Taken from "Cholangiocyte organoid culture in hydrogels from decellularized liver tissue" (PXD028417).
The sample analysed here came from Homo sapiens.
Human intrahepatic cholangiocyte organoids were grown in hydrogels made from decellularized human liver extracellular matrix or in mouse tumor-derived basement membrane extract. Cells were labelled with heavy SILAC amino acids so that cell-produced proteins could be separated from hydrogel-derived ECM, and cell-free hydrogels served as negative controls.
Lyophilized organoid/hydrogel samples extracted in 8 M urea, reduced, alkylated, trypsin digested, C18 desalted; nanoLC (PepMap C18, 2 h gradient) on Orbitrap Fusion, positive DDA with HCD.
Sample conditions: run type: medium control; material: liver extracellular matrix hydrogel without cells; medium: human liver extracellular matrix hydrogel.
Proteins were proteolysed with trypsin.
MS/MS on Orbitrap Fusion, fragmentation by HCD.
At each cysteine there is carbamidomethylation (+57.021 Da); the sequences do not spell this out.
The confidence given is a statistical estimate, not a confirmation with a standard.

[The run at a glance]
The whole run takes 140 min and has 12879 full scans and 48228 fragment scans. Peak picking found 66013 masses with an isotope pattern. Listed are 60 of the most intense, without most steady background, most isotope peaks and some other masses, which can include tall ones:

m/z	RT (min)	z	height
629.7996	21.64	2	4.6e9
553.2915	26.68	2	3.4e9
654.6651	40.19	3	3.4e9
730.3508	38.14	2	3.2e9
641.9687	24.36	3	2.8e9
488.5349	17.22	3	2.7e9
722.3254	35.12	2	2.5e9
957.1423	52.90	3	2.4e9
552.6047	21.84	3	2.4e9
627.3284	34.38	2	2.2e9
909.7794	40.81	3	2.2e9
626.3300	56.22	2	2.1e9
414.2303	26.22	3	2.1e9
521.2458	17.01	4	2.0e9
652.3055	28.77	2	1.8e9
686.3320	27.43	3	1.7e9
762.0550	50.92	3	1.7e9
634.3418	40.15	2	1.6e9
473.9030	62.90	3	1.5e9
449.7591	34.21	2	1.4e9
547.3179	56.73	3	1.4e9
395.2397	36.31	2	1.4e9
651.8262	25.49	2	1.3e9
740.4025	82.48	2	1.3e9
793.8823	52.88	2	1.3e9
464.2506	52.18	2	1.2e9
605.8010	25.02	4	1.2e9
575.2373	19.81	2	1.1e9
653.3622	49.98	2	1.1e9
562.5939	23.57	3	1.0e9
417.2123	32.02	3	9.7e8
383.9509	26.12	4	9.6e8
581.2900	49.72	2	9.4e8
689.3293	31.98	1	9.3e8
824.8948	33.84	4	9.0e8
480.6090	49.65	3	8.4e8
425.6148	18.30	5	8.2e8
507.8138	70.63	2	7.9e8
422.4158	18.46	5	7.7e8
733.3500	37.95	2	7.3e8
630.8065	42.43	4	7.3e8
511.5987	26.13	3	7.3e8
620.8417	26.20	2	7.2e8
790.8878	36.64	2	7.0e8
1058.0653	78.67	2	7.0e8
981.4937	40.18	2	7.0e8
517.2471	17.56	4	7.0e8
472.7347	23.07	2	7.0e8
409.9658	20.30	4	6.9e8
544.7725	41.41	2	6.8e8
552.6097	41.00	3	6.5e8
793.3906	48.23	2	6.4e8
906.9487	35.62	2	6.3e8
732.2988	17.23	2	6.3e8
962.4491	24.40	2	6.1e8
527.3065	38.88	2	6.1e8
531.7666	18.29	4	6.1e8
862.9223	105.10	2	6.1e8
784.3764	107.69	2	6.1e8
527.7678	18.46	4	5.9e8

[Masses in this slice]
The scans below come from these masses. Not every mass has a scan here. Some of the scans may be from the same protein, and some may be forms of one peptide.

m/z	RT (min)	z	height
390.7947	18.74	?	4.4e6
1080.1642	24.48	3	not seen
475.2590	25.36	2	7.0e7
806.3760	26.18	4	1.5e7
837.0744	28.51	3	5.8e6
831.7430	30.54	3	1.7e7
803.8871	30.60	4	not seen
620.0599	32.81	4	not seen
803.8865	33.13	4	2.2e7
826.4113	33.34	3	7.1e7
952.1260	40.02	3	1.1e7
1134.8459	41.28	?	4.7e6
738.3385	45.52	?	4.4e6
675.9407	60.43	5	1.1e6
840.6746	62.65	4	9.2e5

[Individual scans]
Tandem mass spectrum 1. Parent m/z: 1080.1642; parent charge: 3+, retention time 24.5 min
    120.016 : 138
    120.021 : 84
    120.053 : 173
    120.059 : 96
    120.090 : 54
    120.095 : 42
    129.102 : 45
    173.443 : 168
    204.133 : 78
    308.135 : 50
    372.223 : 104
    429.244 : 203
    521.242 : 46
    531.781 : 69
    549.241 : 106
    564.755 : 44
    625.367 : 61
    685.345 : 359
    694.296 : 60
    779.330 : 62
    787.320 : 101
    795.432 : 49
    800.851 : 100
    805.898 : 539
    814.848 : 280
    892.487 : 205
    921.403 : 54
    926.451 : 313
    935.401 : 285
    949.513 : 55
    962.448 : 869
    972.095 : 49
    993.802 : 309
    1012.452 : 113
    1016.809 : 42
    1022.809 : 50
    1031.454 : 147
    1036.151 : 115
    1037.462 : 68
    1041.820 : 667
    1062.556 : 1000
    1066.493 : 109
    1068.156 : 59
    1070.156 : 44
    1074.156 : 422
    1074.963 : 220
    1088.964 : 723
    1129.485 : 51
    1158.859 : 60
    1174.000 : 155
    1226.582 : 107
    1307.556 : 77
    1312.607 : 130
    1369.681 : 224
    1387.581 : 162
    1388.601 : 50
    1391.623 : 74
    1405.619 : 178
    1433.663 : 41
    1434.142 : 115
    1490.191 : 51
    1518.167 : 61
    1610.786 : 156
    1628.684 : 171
Ions assigned: 204.133 -> y2+ +GK, 372.223 -> y4+ +PA, 429.244 -> y5+ +G, 625.367 -> y7+ +PV, 795.432 -> y9+ +P[Oxidation]G, 892.487 -> y10+ +P, 949.513 -> y11+ +G, 1062.556 -> y12+ +P[Oxidation], 531.781 -> y12++, 1369.681 -> y15+ +P[Oxidation]GH, 685.345 -> y15++, 1610.786 -> y18+ +P[Oxidation]GA, 805.898 -> y18++, 926.451 -> y21++ +P[Oxidation]GA, 1226.582 -> y27++, 1312.607 -> y29++ +GD, 1433.663 -> y32++ +GGK, 1490.191 -> y33++ +P[Oxidation], 993.802 -> y33+++, 1022.809 -> y34+++ +S, 1041.820 -> y35+++ +G, 787.320 -> b9+, 1129.485 -> b12+ +RGE, 1387.581 -> b15+ +NGS, 694.296 -> b15++, 779.330 -> b17++ +P[Oxidation]G, 1628.684 -> b18+ +A, 814.848 -> b18++, 935.401 -> b21++ +P[Oxidation]GA, 1088.964 -> b24++ +P[Oxidation]GH, 1174.000 -> b26++ +P[Oxidation]G, 1307.556 -> b29++ +PP[Oxidation]G, 1405.619 -> b31++ +PV, 1434.142 -> b32++ +G, 1518.167 -> b34++ +PA, 129.102 -> y1-H2O+, 1074.156 -> precursor-H2O+++, 308.135 -> internal P[Oxidation]GH, 549.241 -> internal P[Oxidation]GAP[Oxidation]GH
Hits: {"DGSP[Oxidation]GGKGDRGENGSP[Oxidation]GAP[Oxidation]GAP[Oxidation]GHP[Oxidation]GPP[Oxidation]GPVGPAGK": "possible, 40%", "anything else": "possible, 60%"}
Protein: Collagen alpha-1(III) chain (COL3A1, P02461), if the peptide is right

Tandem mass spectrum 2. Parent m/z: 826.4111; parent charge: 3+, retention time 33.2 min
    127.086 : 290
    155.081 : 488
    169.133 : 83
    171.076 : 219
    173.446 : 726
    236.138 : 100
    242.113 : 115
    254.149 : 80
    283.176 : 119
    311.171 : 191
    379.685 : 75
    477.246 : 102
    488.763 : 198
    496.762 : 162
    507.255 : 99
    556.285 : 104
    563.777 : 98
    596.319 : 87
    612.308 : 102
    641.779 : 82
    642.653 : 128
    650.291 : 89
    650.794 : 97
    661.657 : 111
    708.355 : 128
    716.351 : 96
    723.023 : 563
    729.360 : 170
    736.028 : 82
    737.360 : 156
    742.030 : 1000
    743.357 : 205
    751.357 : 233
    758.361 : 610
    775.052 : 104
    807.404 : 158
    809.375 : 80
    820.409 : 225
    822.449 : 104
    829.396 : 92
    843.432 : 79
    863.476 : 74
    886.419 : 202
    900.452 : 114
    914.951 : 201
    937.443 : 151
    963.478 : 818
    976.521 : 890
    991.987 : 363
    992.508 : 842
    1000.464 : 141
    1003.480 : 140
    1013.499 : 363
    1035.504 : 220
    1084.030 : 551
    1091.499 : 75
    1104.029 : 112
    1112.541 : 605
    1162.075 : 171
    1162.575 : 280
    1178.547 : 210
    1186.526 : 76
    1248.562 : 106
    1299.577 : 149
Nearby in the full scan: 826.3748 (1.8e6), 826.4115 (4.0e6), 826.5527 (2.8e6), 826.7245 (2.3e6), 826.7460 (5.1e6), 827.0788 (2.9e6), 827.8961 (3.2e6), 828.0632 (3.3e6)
Ions assigned: none made
Hits: unknown

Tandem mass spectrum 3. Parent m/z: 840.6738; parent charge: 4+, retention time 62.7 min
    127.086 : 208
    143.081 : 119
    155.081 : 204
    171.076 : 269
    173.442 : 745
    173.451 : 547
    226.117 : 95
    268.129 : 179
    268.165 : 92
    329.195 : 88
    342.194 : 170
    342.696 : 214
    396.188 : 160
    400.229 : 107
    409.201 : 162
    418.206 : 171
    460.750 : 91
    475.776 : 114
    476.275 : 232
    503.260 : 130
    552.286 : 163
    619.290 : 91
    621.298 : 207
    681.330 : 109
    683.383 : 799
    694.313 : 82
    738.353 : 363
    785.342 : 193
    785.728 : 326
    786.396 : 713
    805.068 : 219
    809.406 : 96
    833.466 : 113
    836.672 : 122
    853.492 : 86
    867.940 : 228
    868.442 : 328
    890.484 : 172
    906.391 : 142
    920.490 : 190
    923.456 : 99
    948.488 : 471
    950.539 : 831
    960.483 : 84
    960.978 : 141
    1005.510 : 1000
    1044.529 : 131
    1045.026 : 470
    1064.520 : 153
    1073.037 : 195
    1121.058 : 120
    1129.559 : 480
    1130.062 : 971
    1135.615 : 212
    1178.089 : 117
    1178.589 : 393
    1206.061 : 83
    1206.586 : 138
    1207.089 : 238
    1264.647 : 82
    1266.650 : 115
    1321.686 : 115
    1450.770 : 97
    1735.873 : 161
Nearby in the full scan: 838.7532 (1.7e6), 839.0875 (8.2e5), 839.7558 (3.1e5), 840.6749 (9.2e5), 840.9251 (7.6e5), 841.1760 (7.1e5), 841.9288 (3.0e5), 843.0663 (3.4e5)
Ions assigned: 329.195 -> y3+ +GPR, 400.229 -> y4+ +A, 683.383 -> y7+ +P[Oxidation]GI, 342.194 -> y7++, 853.492 -> y9+ +GL, 950.539 -> y10+ +P, 475.776 -> y10++, 1135.615 -> y13+ +GGA, 1321.686 -> y15+ +GE, 867.940 -> y19++, 960.483 -> y21++ +GQ, 1044.529 -> y23++ +PA, 1073.037 -> y24++ +G, 1129.559 -> y25++ +P[Oxidation], 1178.089 -> y26++ +P, 785.728 -> y26+++, 1206.586 -> y27++ +G, 681.330 -> b7+, 738.353 -> b8+ +G, 418.206 -> b9++ +P, 948.488 -> b10+ +I, 1005.510 -> b11+ +G, 503.260 -> b11++, 923.456 -> y20-NH3++, 1064.520 -> y24-NH3++, 1121.058 -> y25-NH3++, 409.201 -> b9-H2O++, 920.490 -> a10+, 127.086 -> internal GP-CO, 143.081 -> internal P[Oxidation]G-CO, 155.081 -> internal GP, 171.076 -> internal P[Oxidation]G, 226.117 -> internal GPA, 268.129 -> internal GPP[Oxidation], 268.165 -> internal GPI, 396.188 -> internal P[Oxidation]GPAG, 868.442 -> y19++ 13C, 960.978 -> y21++ 13C, 1130.062 -> y25++ 13C, 1207.089 -> y27++ 13C
Hits: {"DGPRGPTGPIGPP[Oxidation]GPAGQP[Oxidation]GDKGEGGAPGLP[Oxidation]GIAGPR": "likely, 75%", "anything else": "unlikely, 25%"}
Protein: Collagen alpha-1(III) chain (COL3A1, P02461), if the peptide is right

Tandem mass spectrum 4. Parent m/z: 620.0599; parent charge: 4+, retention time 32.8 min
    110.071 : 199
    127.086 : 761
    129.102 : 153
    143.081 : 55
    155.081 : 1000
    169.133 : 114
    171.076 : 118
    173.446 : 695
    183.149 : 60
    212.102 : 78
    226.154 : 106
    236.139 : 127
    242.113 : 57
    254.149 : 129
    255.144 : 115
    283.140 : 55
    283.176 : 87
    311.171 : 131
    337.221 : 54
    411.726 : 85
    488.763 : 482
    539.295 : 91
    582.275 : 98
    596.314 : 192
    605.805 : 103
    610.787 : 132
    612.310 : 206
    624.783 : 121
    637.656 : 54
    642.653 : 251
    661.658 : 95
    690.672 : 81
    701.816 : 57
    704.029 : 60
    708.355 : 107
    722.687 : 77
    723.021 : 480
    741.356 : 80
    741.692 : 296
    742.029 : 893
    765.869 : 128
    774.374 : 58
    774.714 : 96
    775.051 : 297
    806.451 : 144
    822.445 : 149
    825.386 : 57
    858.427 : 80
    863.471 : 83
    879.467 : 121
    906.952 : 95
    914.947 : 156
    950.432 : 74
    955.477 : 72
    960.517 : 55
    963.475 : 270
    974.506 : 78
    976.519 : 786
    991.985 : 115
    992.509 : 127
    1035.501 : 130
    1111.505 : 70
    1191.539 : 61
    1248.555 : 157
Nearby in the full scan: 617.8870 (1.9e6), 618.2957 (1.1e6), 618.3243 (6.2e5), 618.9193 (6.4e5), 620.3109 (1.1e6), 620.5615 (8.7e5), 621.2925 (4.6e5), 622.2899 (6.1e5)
Ions assigned: 539.295 -> y5+, 596.314 -> y6+ +G, 806.451 -> y8+ +PI, 863.471 -> y9+ +G, 976.519 -> y10+ +P[Oxidation], 488.763 -> y10++, 708.355 -> y15++, 765.869 -> y16++ +D, 858.427 -> y18++ +GK, 914.947 -> y19++ +P[Oxidation], 963.475 -> y20++ +P, 642.653 -> y20+++, 991.985 -> y21++ +G, 661.658 -> y21+++, 1035.501 -> y22++ +S, 690.672 -> y22+++, 723.021 -> y23+++ +P, 742.029 -> y24+++ +G, 775.051 -> y25+++ +V, 605.805 -> y26++++ +P, 155.081 -> b2+ +GP, 254.149 -> b3+ +V, 311.171 -> b4+ +G, 255.144 -> y2-NH3+, 236.139 -> b3-H2O+, 127.086 -> a2+, 226.154 -> a3+, 283.176 -> a4+, 143.081 -> internal P[Oxidation]G-CO, 171.076 -> internal P[Oxidation]G, 242.113 -> internal GPS, 110.071 -> imm H
Hits: {"GPVGPSGPP[Oxidation]GKDGTSGHP[Oxidation]GPIGPP[Oxidation]GPR": "unlikely, 35%", "GPVGPSGPP[Oxidation]GKDGTSGHPGP[Oxidation]IGPP[Oxidation]GPR": "unlikely, 25%", "anything else": "possible, 40%"}
The peaks do not settle the modification site.
Protein: Collagen alpha-1(III) chain (COL3A1, P02461), if the peptide is right

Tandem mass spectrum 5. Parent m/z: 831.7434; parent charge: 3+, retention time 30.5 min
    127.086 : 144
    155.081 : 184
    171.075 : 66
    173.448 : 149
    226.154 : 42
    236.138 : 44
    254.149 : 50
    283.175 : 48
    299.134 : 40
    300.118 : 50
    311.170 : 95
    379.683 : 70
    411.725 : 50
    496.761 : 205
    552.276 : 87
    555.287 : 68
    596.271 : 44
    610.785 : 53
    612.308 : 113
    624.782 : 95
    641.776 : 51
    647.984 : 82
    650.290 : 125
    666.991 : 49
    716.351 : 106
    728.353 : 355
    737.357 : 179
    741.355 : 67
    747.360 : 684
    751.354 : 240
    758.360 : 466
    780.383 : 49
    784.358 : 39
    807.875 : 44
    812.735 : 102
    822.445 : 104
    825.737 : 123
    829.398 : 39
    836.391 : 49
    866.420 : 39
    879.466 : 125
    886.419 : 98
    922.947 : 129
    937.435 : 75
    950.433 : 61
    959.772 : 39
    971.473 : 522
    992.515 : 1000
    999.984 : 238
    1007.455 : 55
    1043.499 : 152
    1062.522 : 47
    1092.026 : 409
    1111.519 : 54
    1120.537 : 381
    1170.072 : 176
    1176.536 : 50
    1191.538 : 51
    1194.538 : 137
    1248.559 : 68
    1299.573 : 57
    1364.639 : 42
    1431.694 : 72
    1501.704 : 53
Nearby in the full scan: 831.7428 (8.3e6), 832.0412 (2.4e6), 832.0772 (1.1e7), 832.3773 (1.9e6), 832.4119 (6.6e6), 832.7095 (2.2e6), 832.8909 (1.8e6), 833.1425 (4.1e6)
Ions assigned: 555.287 -> y5+, 612.308 -> y6+ +G, 822.445 -> y8+ +PI, 411.725 -> y8++, 879.466 -> y9+ +G, 992.515 -> y10+ +P[Oxidation], 496.761 -> y10++, 1431.694 -> y15+, 716.351 -> y15++, 866.420 -> y18++ +GKD, 922.947 -> y19++ +P[Oxidation], 971.473 -> y20++ +P, 999.984 -> y21++ +G, 1043.499 -> y22++ +S, 1092.026 -> y23++ +P, 1120.537 -> y24++ +G, 747.360 -> y24+++, 1170.072 -> y25++ +V, 780.383 -> y25+++, 812.735 -> y26+++ +P, 155.081 -> b2+ +GP, 254.149 -> b3+ +V, 311.170 -> b4+ +G, 552.276 -> b7+ +PSG, 1062.522 -> b12+, 1364.639 -> b16+, 1501.704 -> b17+ +H, 751.354 -> b17++, 807.875 -> b18++ +P[Oxidation], 836.391 -> b19++ +G, 1111.519 -> b25++, 829.398 -> y17-NH3++, 236.138 -> b3-H2O+, 127.086 -> a2+, 226.154 -> a3+, 283.175 -> a4+, 825.737 -> precursor-H2O+++, 171.075 -> internal P[Oxidation]G, 299.134 -> internal GPSG
Hits: {"GPVGPSGPP[Oxidation]GKDGTSGHP[Oxidation]GPIGP[Oxidation]P[Oxidation]GPR": "possible, 40%", "GPVGPSGPP[Oxidation]GKDGTSGHP[Oxidation]GPIGPP[Oxidation]GP[Oxidation]R": "unlikely, 35%", "anything else": "unlikely, 25%"}
The peaks do not settle the modification site.
Protein: Collagen alpha-1(III) chain (COL3A1, P02461), if the peptide is right

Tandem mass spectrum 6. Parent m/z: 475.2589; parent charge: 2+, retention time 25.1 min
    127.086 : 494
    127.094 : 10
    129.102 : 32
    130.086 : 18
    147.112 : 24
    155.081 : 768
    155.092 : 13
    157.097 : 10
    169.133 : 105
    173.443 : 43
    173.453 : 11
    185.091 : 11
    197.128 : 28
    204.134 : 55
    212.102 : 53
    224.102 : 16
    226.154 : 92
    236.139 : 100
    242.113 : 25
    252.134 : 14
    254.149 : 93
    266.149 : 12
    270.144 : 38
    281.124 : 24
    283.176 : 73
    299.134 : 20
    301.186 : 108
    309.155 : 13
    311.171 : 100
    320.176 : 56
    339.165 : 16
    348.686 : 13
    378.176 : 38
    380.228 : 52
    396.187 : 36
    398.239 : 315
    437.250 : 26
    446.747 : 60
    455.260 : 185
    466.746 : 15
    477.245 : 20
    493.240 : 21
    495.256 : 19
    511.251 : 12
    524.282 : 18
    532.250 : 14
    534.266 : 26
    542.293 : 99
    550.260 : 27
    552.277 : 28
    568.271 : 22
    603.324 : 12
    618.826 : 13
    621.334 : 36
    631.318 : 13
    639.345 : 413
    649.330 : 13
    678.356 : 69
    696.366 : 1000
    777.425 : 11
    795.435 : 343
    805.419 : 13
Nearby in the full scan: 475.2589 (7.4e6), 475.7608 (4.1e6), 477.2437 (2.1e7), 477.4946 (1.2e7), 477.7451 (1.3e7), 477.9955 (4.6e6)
Ions assigned: 147.112 -> y1+ +K, 204.134 -> y2+ +G, 301.186 -> y3+ +P, 398.239 -> y4+ +P, 455.260 -> y5+ +G, 542.293 -> y6+ +S, 639.345 -> y7+ +P, 320.176 -> y7++, 696.366 -> y8+ +G, 348.686 -> y8++, 795.435 -> y9+ +V, 446.747 -> y10++ +P, 155.081 -> b2+ +GP, 254.149 -> b3+ +V, 311.171 -> b4+ +G, 495.256 -> b6+ +PS, 552.277 -> b7+ +G, 649.330 -> b8+ +P, 129.102 -> y1-H2O+, 130.086 -> y1-NH3+, 283.176 -> y3-H2O+, 380.228 -> y4-H2O+, 524.282 -> y6-H2O+, 621.334 -> y7-H2O+, 678.356 -> y8-H2O+, 777.425 -> y9-H2O+, 236.139 -> b3-H2O+, 477.245 -> b6-H2O+, 534.266 -> b7-H2O+, 631.318 -> b8-H2O+, 127.086 -> a2+, 226.154 -> a3+, 466.746 -> precursor-NH3++, 157.097 -> internal VG, 169.133 -> internal PV-CO, 185.091 -> internal PS, 197.128 -> internal PV, 224.102 -> internal GPS-H2O, 242.113 -> internal GPS, 252.134 -> internal GPP, 299.134 -> internal GPSG, 309.155 -> internal GPPG, 339.165 -> internal PSGP, 493.240 -> internal PSGPPG
Hits: {"GPVGPSGPPGK": "confident, 99%"}
Protein: Collagen alpha-1(III) chain (COL3A1, P02461)

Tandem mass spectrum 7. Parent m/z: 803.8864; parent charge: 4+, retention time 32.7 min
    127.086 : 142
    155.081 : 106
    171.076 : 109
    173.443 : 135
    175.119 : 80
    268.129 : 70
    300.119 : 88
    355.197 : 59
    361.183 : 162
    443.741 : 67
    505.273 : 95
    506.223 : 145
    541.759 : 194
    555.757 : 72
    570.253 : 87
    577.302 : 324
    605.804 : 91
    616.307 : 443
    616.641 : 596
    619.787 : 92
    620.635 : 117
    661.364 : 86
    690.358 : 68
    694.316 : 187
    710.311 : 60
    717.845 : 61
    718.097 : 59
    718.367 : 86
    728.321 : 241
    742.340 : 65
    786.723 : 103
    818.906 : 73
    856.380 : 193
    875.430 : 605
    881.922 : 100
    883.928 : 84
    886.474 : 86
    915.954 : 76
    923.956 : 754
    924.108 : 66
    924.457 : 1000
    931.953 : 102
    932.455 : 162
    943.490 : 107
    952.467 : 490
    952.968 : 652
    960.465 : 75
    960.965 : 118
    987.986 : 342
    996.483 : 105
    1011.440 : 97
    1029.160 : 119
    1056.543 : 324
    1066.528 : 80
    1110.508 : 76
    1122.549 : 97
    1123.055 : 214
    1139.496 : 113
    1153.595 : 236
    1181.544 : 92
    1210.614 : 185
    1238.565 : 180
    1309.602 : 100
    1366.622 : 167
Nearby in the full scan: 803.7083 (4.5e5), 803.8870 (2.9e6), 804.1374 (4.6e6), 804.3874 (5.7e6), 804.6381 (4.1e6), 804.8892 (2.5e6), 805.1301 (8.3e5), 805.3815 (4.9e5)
Ions assigned: none made
Hits: none found

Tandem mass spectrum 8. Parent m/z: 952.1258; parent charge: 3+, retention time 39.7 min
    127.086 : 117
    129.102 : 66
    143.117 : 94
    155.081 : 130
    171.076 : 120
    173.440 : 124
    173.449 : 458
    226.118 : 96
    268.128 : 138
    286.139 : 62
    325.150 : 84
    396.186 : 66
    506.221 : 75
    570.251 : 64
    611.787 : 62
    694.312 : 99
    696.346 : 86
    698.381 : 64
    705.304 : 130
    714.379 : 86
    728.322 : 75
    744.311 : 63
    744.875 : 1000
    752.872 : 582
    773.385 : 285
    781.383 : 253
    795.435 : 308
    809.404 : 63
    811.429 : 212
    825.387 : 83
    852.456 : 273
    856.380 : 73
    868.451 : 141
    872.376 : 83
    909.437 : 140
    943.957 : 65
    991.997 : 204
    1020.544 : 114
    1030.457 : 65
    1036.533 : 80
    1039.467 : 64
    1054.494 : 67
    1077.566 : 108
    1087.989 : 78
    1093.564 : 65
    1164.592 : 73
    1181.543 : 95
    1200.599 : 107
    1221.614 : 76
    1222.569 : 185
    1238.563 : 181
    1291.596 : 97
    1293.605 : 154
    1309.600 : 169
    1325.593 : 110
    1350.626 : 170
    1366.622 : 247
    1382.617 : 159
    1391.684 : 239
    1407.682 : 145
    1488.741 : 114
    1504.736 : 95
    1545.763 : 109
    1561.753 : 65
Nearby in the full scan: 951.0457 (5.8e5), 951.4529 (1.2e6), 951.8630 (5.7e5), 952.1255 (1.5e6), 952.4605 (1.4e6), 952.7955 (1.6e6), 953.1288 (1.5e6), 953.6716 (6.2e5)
Ions assigned: 698.381 -> y7+, 795.435 -> y8+ +P, 852.456 -> y9+ +G, 1020.544 -> y11+ +PA, 1077.566 -> y12+ +G, 1164.592 -> y13+ +S, 1221.614 -> y14+ +G, 1391.684 -> y16+ +P[Oxidation]G, 696.346 -> y16++, 1488.741 -> y17+ +P, 744.875 -> y17++, 1545.763 -> y18+ +G, 773.385 -> y18++, 909.437 -> y31+++, 856.380 -> b10+, 570.251 -> b13++ +P[Oxidation]P[Oxidation]G, 1238.563 -> b14+ +V, 1309.600 -> b15+ +A, 1366.622 -> b16+ +G, 129.102 -> y1-H2O+, 1291.596 -> b15-H2O+, 127.086 -> internal GP-CO, 155.081 -> internal GP, 171.076 -> internal P[Oxidation]G, 226.118 -> internal PQ, 268.128 -> internal GPP[Oxidation], 325.150 -> internal GPP[Oxidation]G, 396.186 -> internal P[Oxidation]GPQ
Hits: {"GAP[Oxidation]GEKGEGGP[Oxidation]P[Oxidation]GVAGPP[Oxidation]GGSGPAGPP[Oxidation]GPQGVK": "unlikely, 20%", "GAP[Oxidation]GEKGEGGPP[Oxidation]GVAGP[Oxidation]P[Oxidation]GGSGPAGPP[Oxidation]GPQGVK": "unlikely, 15%", "anything else": "likely, 65%"}
The peaks do not settle the modification site.
Protein: Collagen alpha-1(III) chain (COL3A1, P02461), if the peptide is right

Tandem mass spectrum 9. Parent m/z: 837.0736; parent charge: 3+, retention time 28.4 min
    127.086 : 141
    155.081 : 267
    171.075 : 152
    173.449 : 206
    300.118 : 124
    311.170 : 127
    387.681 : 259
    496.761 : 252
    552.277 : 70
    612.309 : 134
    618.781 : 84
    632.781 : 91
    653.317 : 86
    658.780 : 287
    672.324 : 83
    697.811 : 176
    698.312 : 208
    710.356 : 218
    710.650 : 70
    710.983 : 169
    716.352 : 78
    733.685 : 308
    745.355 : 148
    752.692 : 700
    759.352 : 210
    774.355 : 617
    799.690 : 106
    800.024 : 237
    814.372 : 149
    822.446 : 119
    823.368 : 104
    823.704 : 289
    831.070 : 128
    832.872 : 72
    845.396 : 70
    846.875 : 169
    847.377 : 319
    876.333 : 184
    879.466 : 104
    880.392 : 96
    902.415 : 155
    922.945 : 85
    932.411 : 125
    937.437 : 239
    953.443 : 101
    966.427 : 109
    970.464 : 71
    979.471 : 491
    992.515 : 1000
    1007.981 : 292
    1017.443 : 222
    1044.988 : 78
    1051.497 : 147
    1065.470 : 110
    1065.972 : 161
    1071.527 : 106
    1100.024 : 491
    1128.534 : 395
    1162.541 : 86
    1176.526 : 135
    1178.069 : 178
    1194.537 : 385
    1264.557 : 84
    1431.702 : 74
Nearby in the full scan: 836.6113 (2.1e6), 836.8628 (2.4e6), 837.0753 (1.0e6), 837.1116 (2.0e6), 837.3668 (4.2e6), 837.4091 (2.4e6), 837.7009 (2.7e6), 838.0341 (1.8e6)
Ions assigned: 612.309 -> y6+, 822.446 -> y8+ +PI, 879.466 -> y9+ +G, 992.515 -> y10+ +P[Oxidation], 496.761 -> y10++, 1431.702 -> y15+, 716.352 -> y15++, 922.945 -> y19++, 979.471 -> y20++ +P[Oxidation], 1007.981 -> y21++ +G, 1051.497 -> y22++ +S, 1100.024 -> y23++ +P, 1128.534 -> y24++ +G, 752.692 -> y24+++, 1178.069 -> y25++ +V, 155.081 -> b2+ +GP, 311.170 -> b4+ +VG, 552.277 -> b7+ +PSG, 759.352 -> b17++, 970.464 -> y20-H2O++, 127.086 -> a2+, 831.070 -> precursor-H2O+++
Hits: {"GPVGPSGP[Oxidation]P[Oxidation]GKDGTSGHP[Oxidation]GPIGP[Oxidation]P[Oxidation]GPR": "unlikely, 20%", "GPVGPSGP[Oxidation]P[Oxidation]GKDGTSGHP[Oxidation]GPIGPP[Oxidation]GP[Oxidation]R": "unlikely, 20%", "anything else": "possible, 60%"}
The peaks do not settle the modification site.
Protein: Collagen alpha-1(III) chain (COL3A1, P02461), if the peptide is right

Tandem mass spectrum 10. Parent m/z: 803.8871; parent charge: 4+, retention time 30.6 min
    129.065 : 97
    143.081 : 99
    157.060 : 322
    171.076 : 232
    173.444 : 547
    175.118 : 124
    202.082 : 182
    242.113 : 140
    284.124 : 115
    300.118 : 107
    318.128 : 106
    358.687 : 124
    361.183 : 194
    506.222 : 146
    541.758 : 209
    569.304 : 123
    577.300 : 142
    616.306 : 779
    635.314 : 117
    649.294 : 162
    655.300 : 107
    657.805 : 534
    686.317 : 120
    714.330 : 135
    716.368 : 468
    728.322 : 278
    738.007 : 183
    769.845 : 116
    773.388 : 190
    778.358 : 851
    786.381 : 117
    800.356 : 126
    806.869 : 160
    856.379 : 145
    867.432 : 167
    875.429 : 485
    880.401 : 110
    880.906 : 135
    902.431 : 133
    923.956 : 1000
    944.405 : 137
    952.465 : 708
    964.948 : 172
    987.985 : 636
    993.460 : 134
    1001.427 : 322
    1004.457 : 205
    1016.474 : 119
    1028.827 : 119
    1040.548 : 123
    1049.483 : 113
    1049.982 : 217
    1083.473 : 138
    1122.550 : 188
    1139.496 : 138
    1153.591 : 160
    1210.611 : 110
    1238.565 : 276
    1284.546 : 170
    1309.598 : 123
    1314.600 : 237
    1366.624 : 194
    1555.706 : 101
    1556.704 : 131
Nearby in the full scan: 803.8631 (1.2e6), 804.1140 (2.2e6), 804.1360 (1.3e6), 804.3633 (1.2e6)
Ions assigned: 175.118 -> y1+ +R, 361.183 -> y3+ +GE, 1040.548 -> y10+, 1153.591 -> y11+ +P[Oxidation], 577.300 -> y11++, 1210.611 -> y12+ +G, 875.429 -> y19++, 923.956 -> y20++ +P, 616.306 -> y20+++, 952.465 -> y21++ +G, 635.314 -> y21+++, 987.985 -> y22++ +A, 1122.550 -> y25++ +P[Oxidation]GV, 786.381 -> y26+++ +P[Oxidation], 1028.827 -> y34+++, 129.065 -> b2+ +GA, 242.113 -> b3+ +P[Oxidation], 856.379 -> b10+, 1139.496 -> b13+ +P[Oxidation]P[Oxidation]G, 1238.565 -> b14+ +V, 1309.598 -> b15+ +A, 655.300 -> b15++, 1366.624 -> b16+ +G, 880.401 -> b21-H2O++, 143.081 -> internal P[Oxidation]G-CO, 171.076 -> internal P[Oxidation]G, 202.082 -> internal GGS, 284.124 -> internal GP[Oxidation]P[Oxidation], 300.118 -> internal P[Oxidation]GE, 880.906 -> b21-H2O++ 13C
Hits: {"GAP[Oxidation]GEKGEGGP[Oxidation]P[Oxidation]GVAGPP[Oxidation]GGSGPAGP[Oxidation]P[Oxidation]GPQGVKGER": "unlikely, 30%", "anything else": "likely, 70%"}
Protein: Collagen alpha-1(III) chain (COL3A1, P02461), if the peptide is right

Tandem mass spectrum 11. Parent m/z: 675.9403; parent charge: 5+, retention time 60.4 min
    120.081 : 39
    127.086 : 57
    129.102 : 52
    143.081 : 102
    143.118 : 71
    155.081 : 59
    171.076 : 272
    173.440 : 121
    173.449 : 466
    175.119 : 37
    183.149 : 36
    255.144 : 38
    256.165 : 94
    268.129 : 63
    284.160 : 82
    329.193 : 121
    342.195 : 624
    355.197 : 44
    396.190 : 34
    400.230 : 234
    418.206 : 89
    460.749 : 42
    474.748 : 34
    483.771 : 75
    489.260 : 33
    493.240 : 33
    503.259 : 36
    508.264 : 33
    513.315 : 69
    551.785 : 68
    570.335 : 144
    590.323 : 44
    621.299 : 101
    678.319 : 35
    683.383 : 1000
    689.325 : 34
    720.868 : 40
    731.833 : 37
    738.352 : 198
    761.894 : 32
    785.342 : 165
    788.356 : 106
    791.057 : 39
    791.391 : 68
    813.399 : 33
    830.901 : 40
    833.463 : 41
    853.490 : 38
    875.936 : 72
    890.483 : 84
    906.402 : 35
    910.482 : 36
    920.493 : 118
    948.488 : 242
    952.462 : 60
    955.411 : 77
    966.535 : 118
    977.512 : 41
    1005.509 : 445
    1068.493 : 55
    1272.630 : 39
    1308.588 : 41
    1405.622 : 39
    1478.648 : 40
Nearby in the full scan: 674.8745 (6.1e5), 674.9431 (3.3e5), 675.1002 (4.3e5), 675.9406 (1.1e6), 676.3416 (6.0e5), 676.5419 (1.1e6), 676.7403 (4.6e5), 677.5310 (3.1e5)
Ions assigned: 175.119 -> y1+ +R, 329.193 -> y3+ +GP, 400.230 -> y4+ +A, 513.315 -> y5+ +I, 570.335 -> y6+ +G, 683.383 -> y7+ +P[Oxidation], 342.195 -> y7++, 853.490 -> y9+ +GL, 966.535 -> y10+ +P[Oxidation], 483.771 -> y10++, 489.260 -> y16+++, 875.936 -> y19++ +P[Oxidation]GD, 791.057 -> y26+++, 738.352 -> b8+, 418.206 -> b9++ +P, 948.488 -> b10+ +I, 474.748 -> b10++, 1005.509 -> b11+ +G, 503.259 -> b11++, 551.785 -> b12++ +P, 1272.630 -> b14+ +P[Oxidation]G, 720.868 -> b16++ +PA, 813.399 -> b18++ +GQ, 255.144 -> y2-NH3+, 920.493 -> a10+, 977.512 -> a11+, 127.086 -> internal GP-CO, 143.081 -> internal P[Oxidation]G-CO, 155.081 -> internal GP, 171.076 -> internal P[Oxidation]G, 268.129 -> internal GPP[Oxidation], 284.160 -> internal P[Oxidation]GL, 355.197 -> internal AP[Oxidation]GL, 396.190 -> internal P[Oxidation]GPAG, 493.240 -> internal PP[Oxidation]GPAG, 791.391 -> y26+++ 13C
Hits: {"DGPRGPTGPIGPP[Oxidation]GPAGQP[Oxidation]GDKGEGGAP[Oxidation]GLP[Oxidation]GIAGPR": "possible, 40%", "anything else": "possible, 60%"}
Protein: Collagen alpha-1(III) chain (COL3A1, P02461), if the peptide is right

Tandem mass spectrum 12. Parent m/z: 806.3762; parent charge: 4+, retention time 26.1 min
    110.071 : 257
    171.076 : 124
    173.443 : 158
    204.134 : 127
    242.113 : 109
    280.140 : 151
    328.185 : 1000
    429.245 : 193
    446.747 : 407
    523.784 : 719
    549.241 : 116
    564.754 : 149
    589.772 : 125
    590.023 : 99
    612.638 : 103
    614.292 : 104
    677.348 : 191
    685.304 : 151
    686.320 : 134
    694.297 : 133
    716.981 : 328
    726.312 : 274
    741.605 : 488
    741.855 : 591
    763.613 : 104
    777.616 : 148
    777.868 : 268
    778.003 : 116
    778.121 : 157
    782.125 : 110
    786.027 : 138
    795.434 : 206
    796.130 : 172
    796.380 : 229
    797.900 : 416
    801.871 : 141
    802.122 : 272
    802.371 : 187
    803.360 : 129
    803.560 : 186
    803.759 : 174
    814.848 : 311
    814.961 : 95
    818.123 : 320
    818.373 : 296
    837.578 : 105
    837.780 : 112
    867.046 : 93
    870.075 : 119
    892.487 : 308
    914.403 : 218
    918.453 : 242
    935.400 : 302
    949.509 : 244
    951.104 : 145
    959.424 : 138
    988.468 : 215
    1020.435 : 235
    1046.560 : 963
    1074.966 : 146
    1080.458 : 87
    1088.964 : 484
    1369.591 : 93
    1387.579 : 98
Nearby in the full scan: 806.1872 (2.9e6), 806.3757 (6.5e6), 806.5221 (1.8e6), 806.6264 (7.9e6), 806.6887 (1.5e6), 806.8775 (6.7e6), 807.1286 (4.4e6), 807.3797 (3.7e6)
Ions assigned: 204.134 -> y2+ +GK, 429.245 -> y5+ +GPA, 795.434 -> y9+, 892.487 -> y10+ +P, 446.747 -> y10++, 949.509 -> y11+ +G, 1046.560 -> y12+ +P, 523.784 -> y12++, 677.348 -> y15++ +P[Oxidation]GH, 797.900 -> y18++ +P[Oxidation]GA, 918.453 -> y21++ +P[Oxidation]GA, 612.638 -> y21+++, 870.075 -> y29+++, 988.468 -> y33+++, 741.605 -> y33++++, 777.616 -> y35++++ +GS, 1387.579 -> b15+, 694.297 -> b15++, 814.848 -> b18++ +P[Oxidation]GA, 935.400 -> b21++ +P[Oxidation]GA, 1020.435 -> b23++ +P[Oxidation]G, 1088.964 -> b24++ +H, 726.312 -> b24+++, 1080.458 -> b24-NH3++, 801.871 -> precursor-H2O++++, 802.122 -> precursor-NH3++++, 171.076 -> internal P[Oxidation]G, 242.113 -> internal P[Oxidation]GA, 549.241 -> internal P[Oxidation]GAP[Oxidation]GH, 110.071 -> imm H, 741.855 -> y33++++ 13C, 777.868 -> y35++++ 13C, 778.121 -> y35++++ 13C2, 802.371 -> precursor-NH3++++ 13C
Hits: {"DGSP[Oxidation]GGKGDRGENGSP[Oxidation]GAP[Oxidation]GAP[Oxidation]GHPGPP[Oxidation]GPVGPAGK": "unlikely, 30%", "anything else": "likely, 70%"}
Protein: Collagen alpha-1(III) chain (COL3A1, P02461), if the peptide is right

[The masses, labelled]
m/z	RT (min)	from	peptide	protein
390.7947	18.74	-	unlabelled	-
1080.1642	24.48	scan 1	DGSP[Oxidation]GGKGDRGENGSP[Oxidation]GAP[Oxidation]GAP[Oxidation]GHP[Oxidation]GPP[Oxidation]GPVGPAGK (only a guess)	COL3A1, if the peptide is right
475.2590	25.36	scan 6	GPVGPSGPPGK	COL3A1
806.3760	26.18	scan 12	DGSP[Oxidation]GGKGDRGENGSP[Oxidation]GAP[Oxidation]GAP[Oxidation]GHPGPP[Oxidation]GPVGPAGK (only a guess)	COL3A1, if the peptide is right
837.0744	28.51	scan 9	GPVGPSGP[Oxidation]P[Oxidation]GKDGTSGHP[Oxidation]GPIGP[Oxidation]P[Oxidation]GPR (only a guess)	COL3A1, if the peptide is right
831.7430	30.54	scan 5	GPVGPSGPP[Oxidation]GKDGTSGHP[Oxidation]GPIGP[Oxidation]P[Oxidation]GPR (only a guess)	COL3A1, if the peptide is right
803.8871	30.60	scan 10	GAP[Oxidation]GEKGEGGP[Oxidation]P[Oxidation]GVAGPP[Oxidation]GGSGPAGP[Oxidation]P[Oxidation]GPQGVKGER (only a guess)	COL3A1, if the peptide is right
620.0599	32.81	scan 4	GPVGPSGPP[Oxidation]GKDGTSGHP[Oxidation]GPIGPP[Oxidation]GPR (only a guess)	COL3A1, if the peptide is right
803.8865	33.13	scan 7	unlabelled	-
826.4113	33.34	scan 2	unlabelled	-
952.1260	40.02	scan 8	GAP[Oxidation]GEKGEGGP[Oxidation]P[Oxidation]GVAGPP[Oxidation]GGSGPAGPP[Oxidation]GPQGVK (only a guess)	COL3A1, if the peptide is right
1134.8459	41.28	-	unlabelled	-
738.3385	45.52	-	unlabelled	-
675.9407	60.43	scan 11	DGPRGPTGPIGPP[Oxidation]GPAGQP[Oxidation]GDKGEGGAP[Oxidation]GLP[Oxidation]GIAGPR (only a guess)	COL3A1, if the peptide is right
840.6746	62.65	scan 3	DGPRGPTGPIGPP[Oxidation]GPAGQP[Oxidation]GDKGEGGAPGLP[Oxidation]GIAGPR (uncertain)	COL3A1, if the peptide is right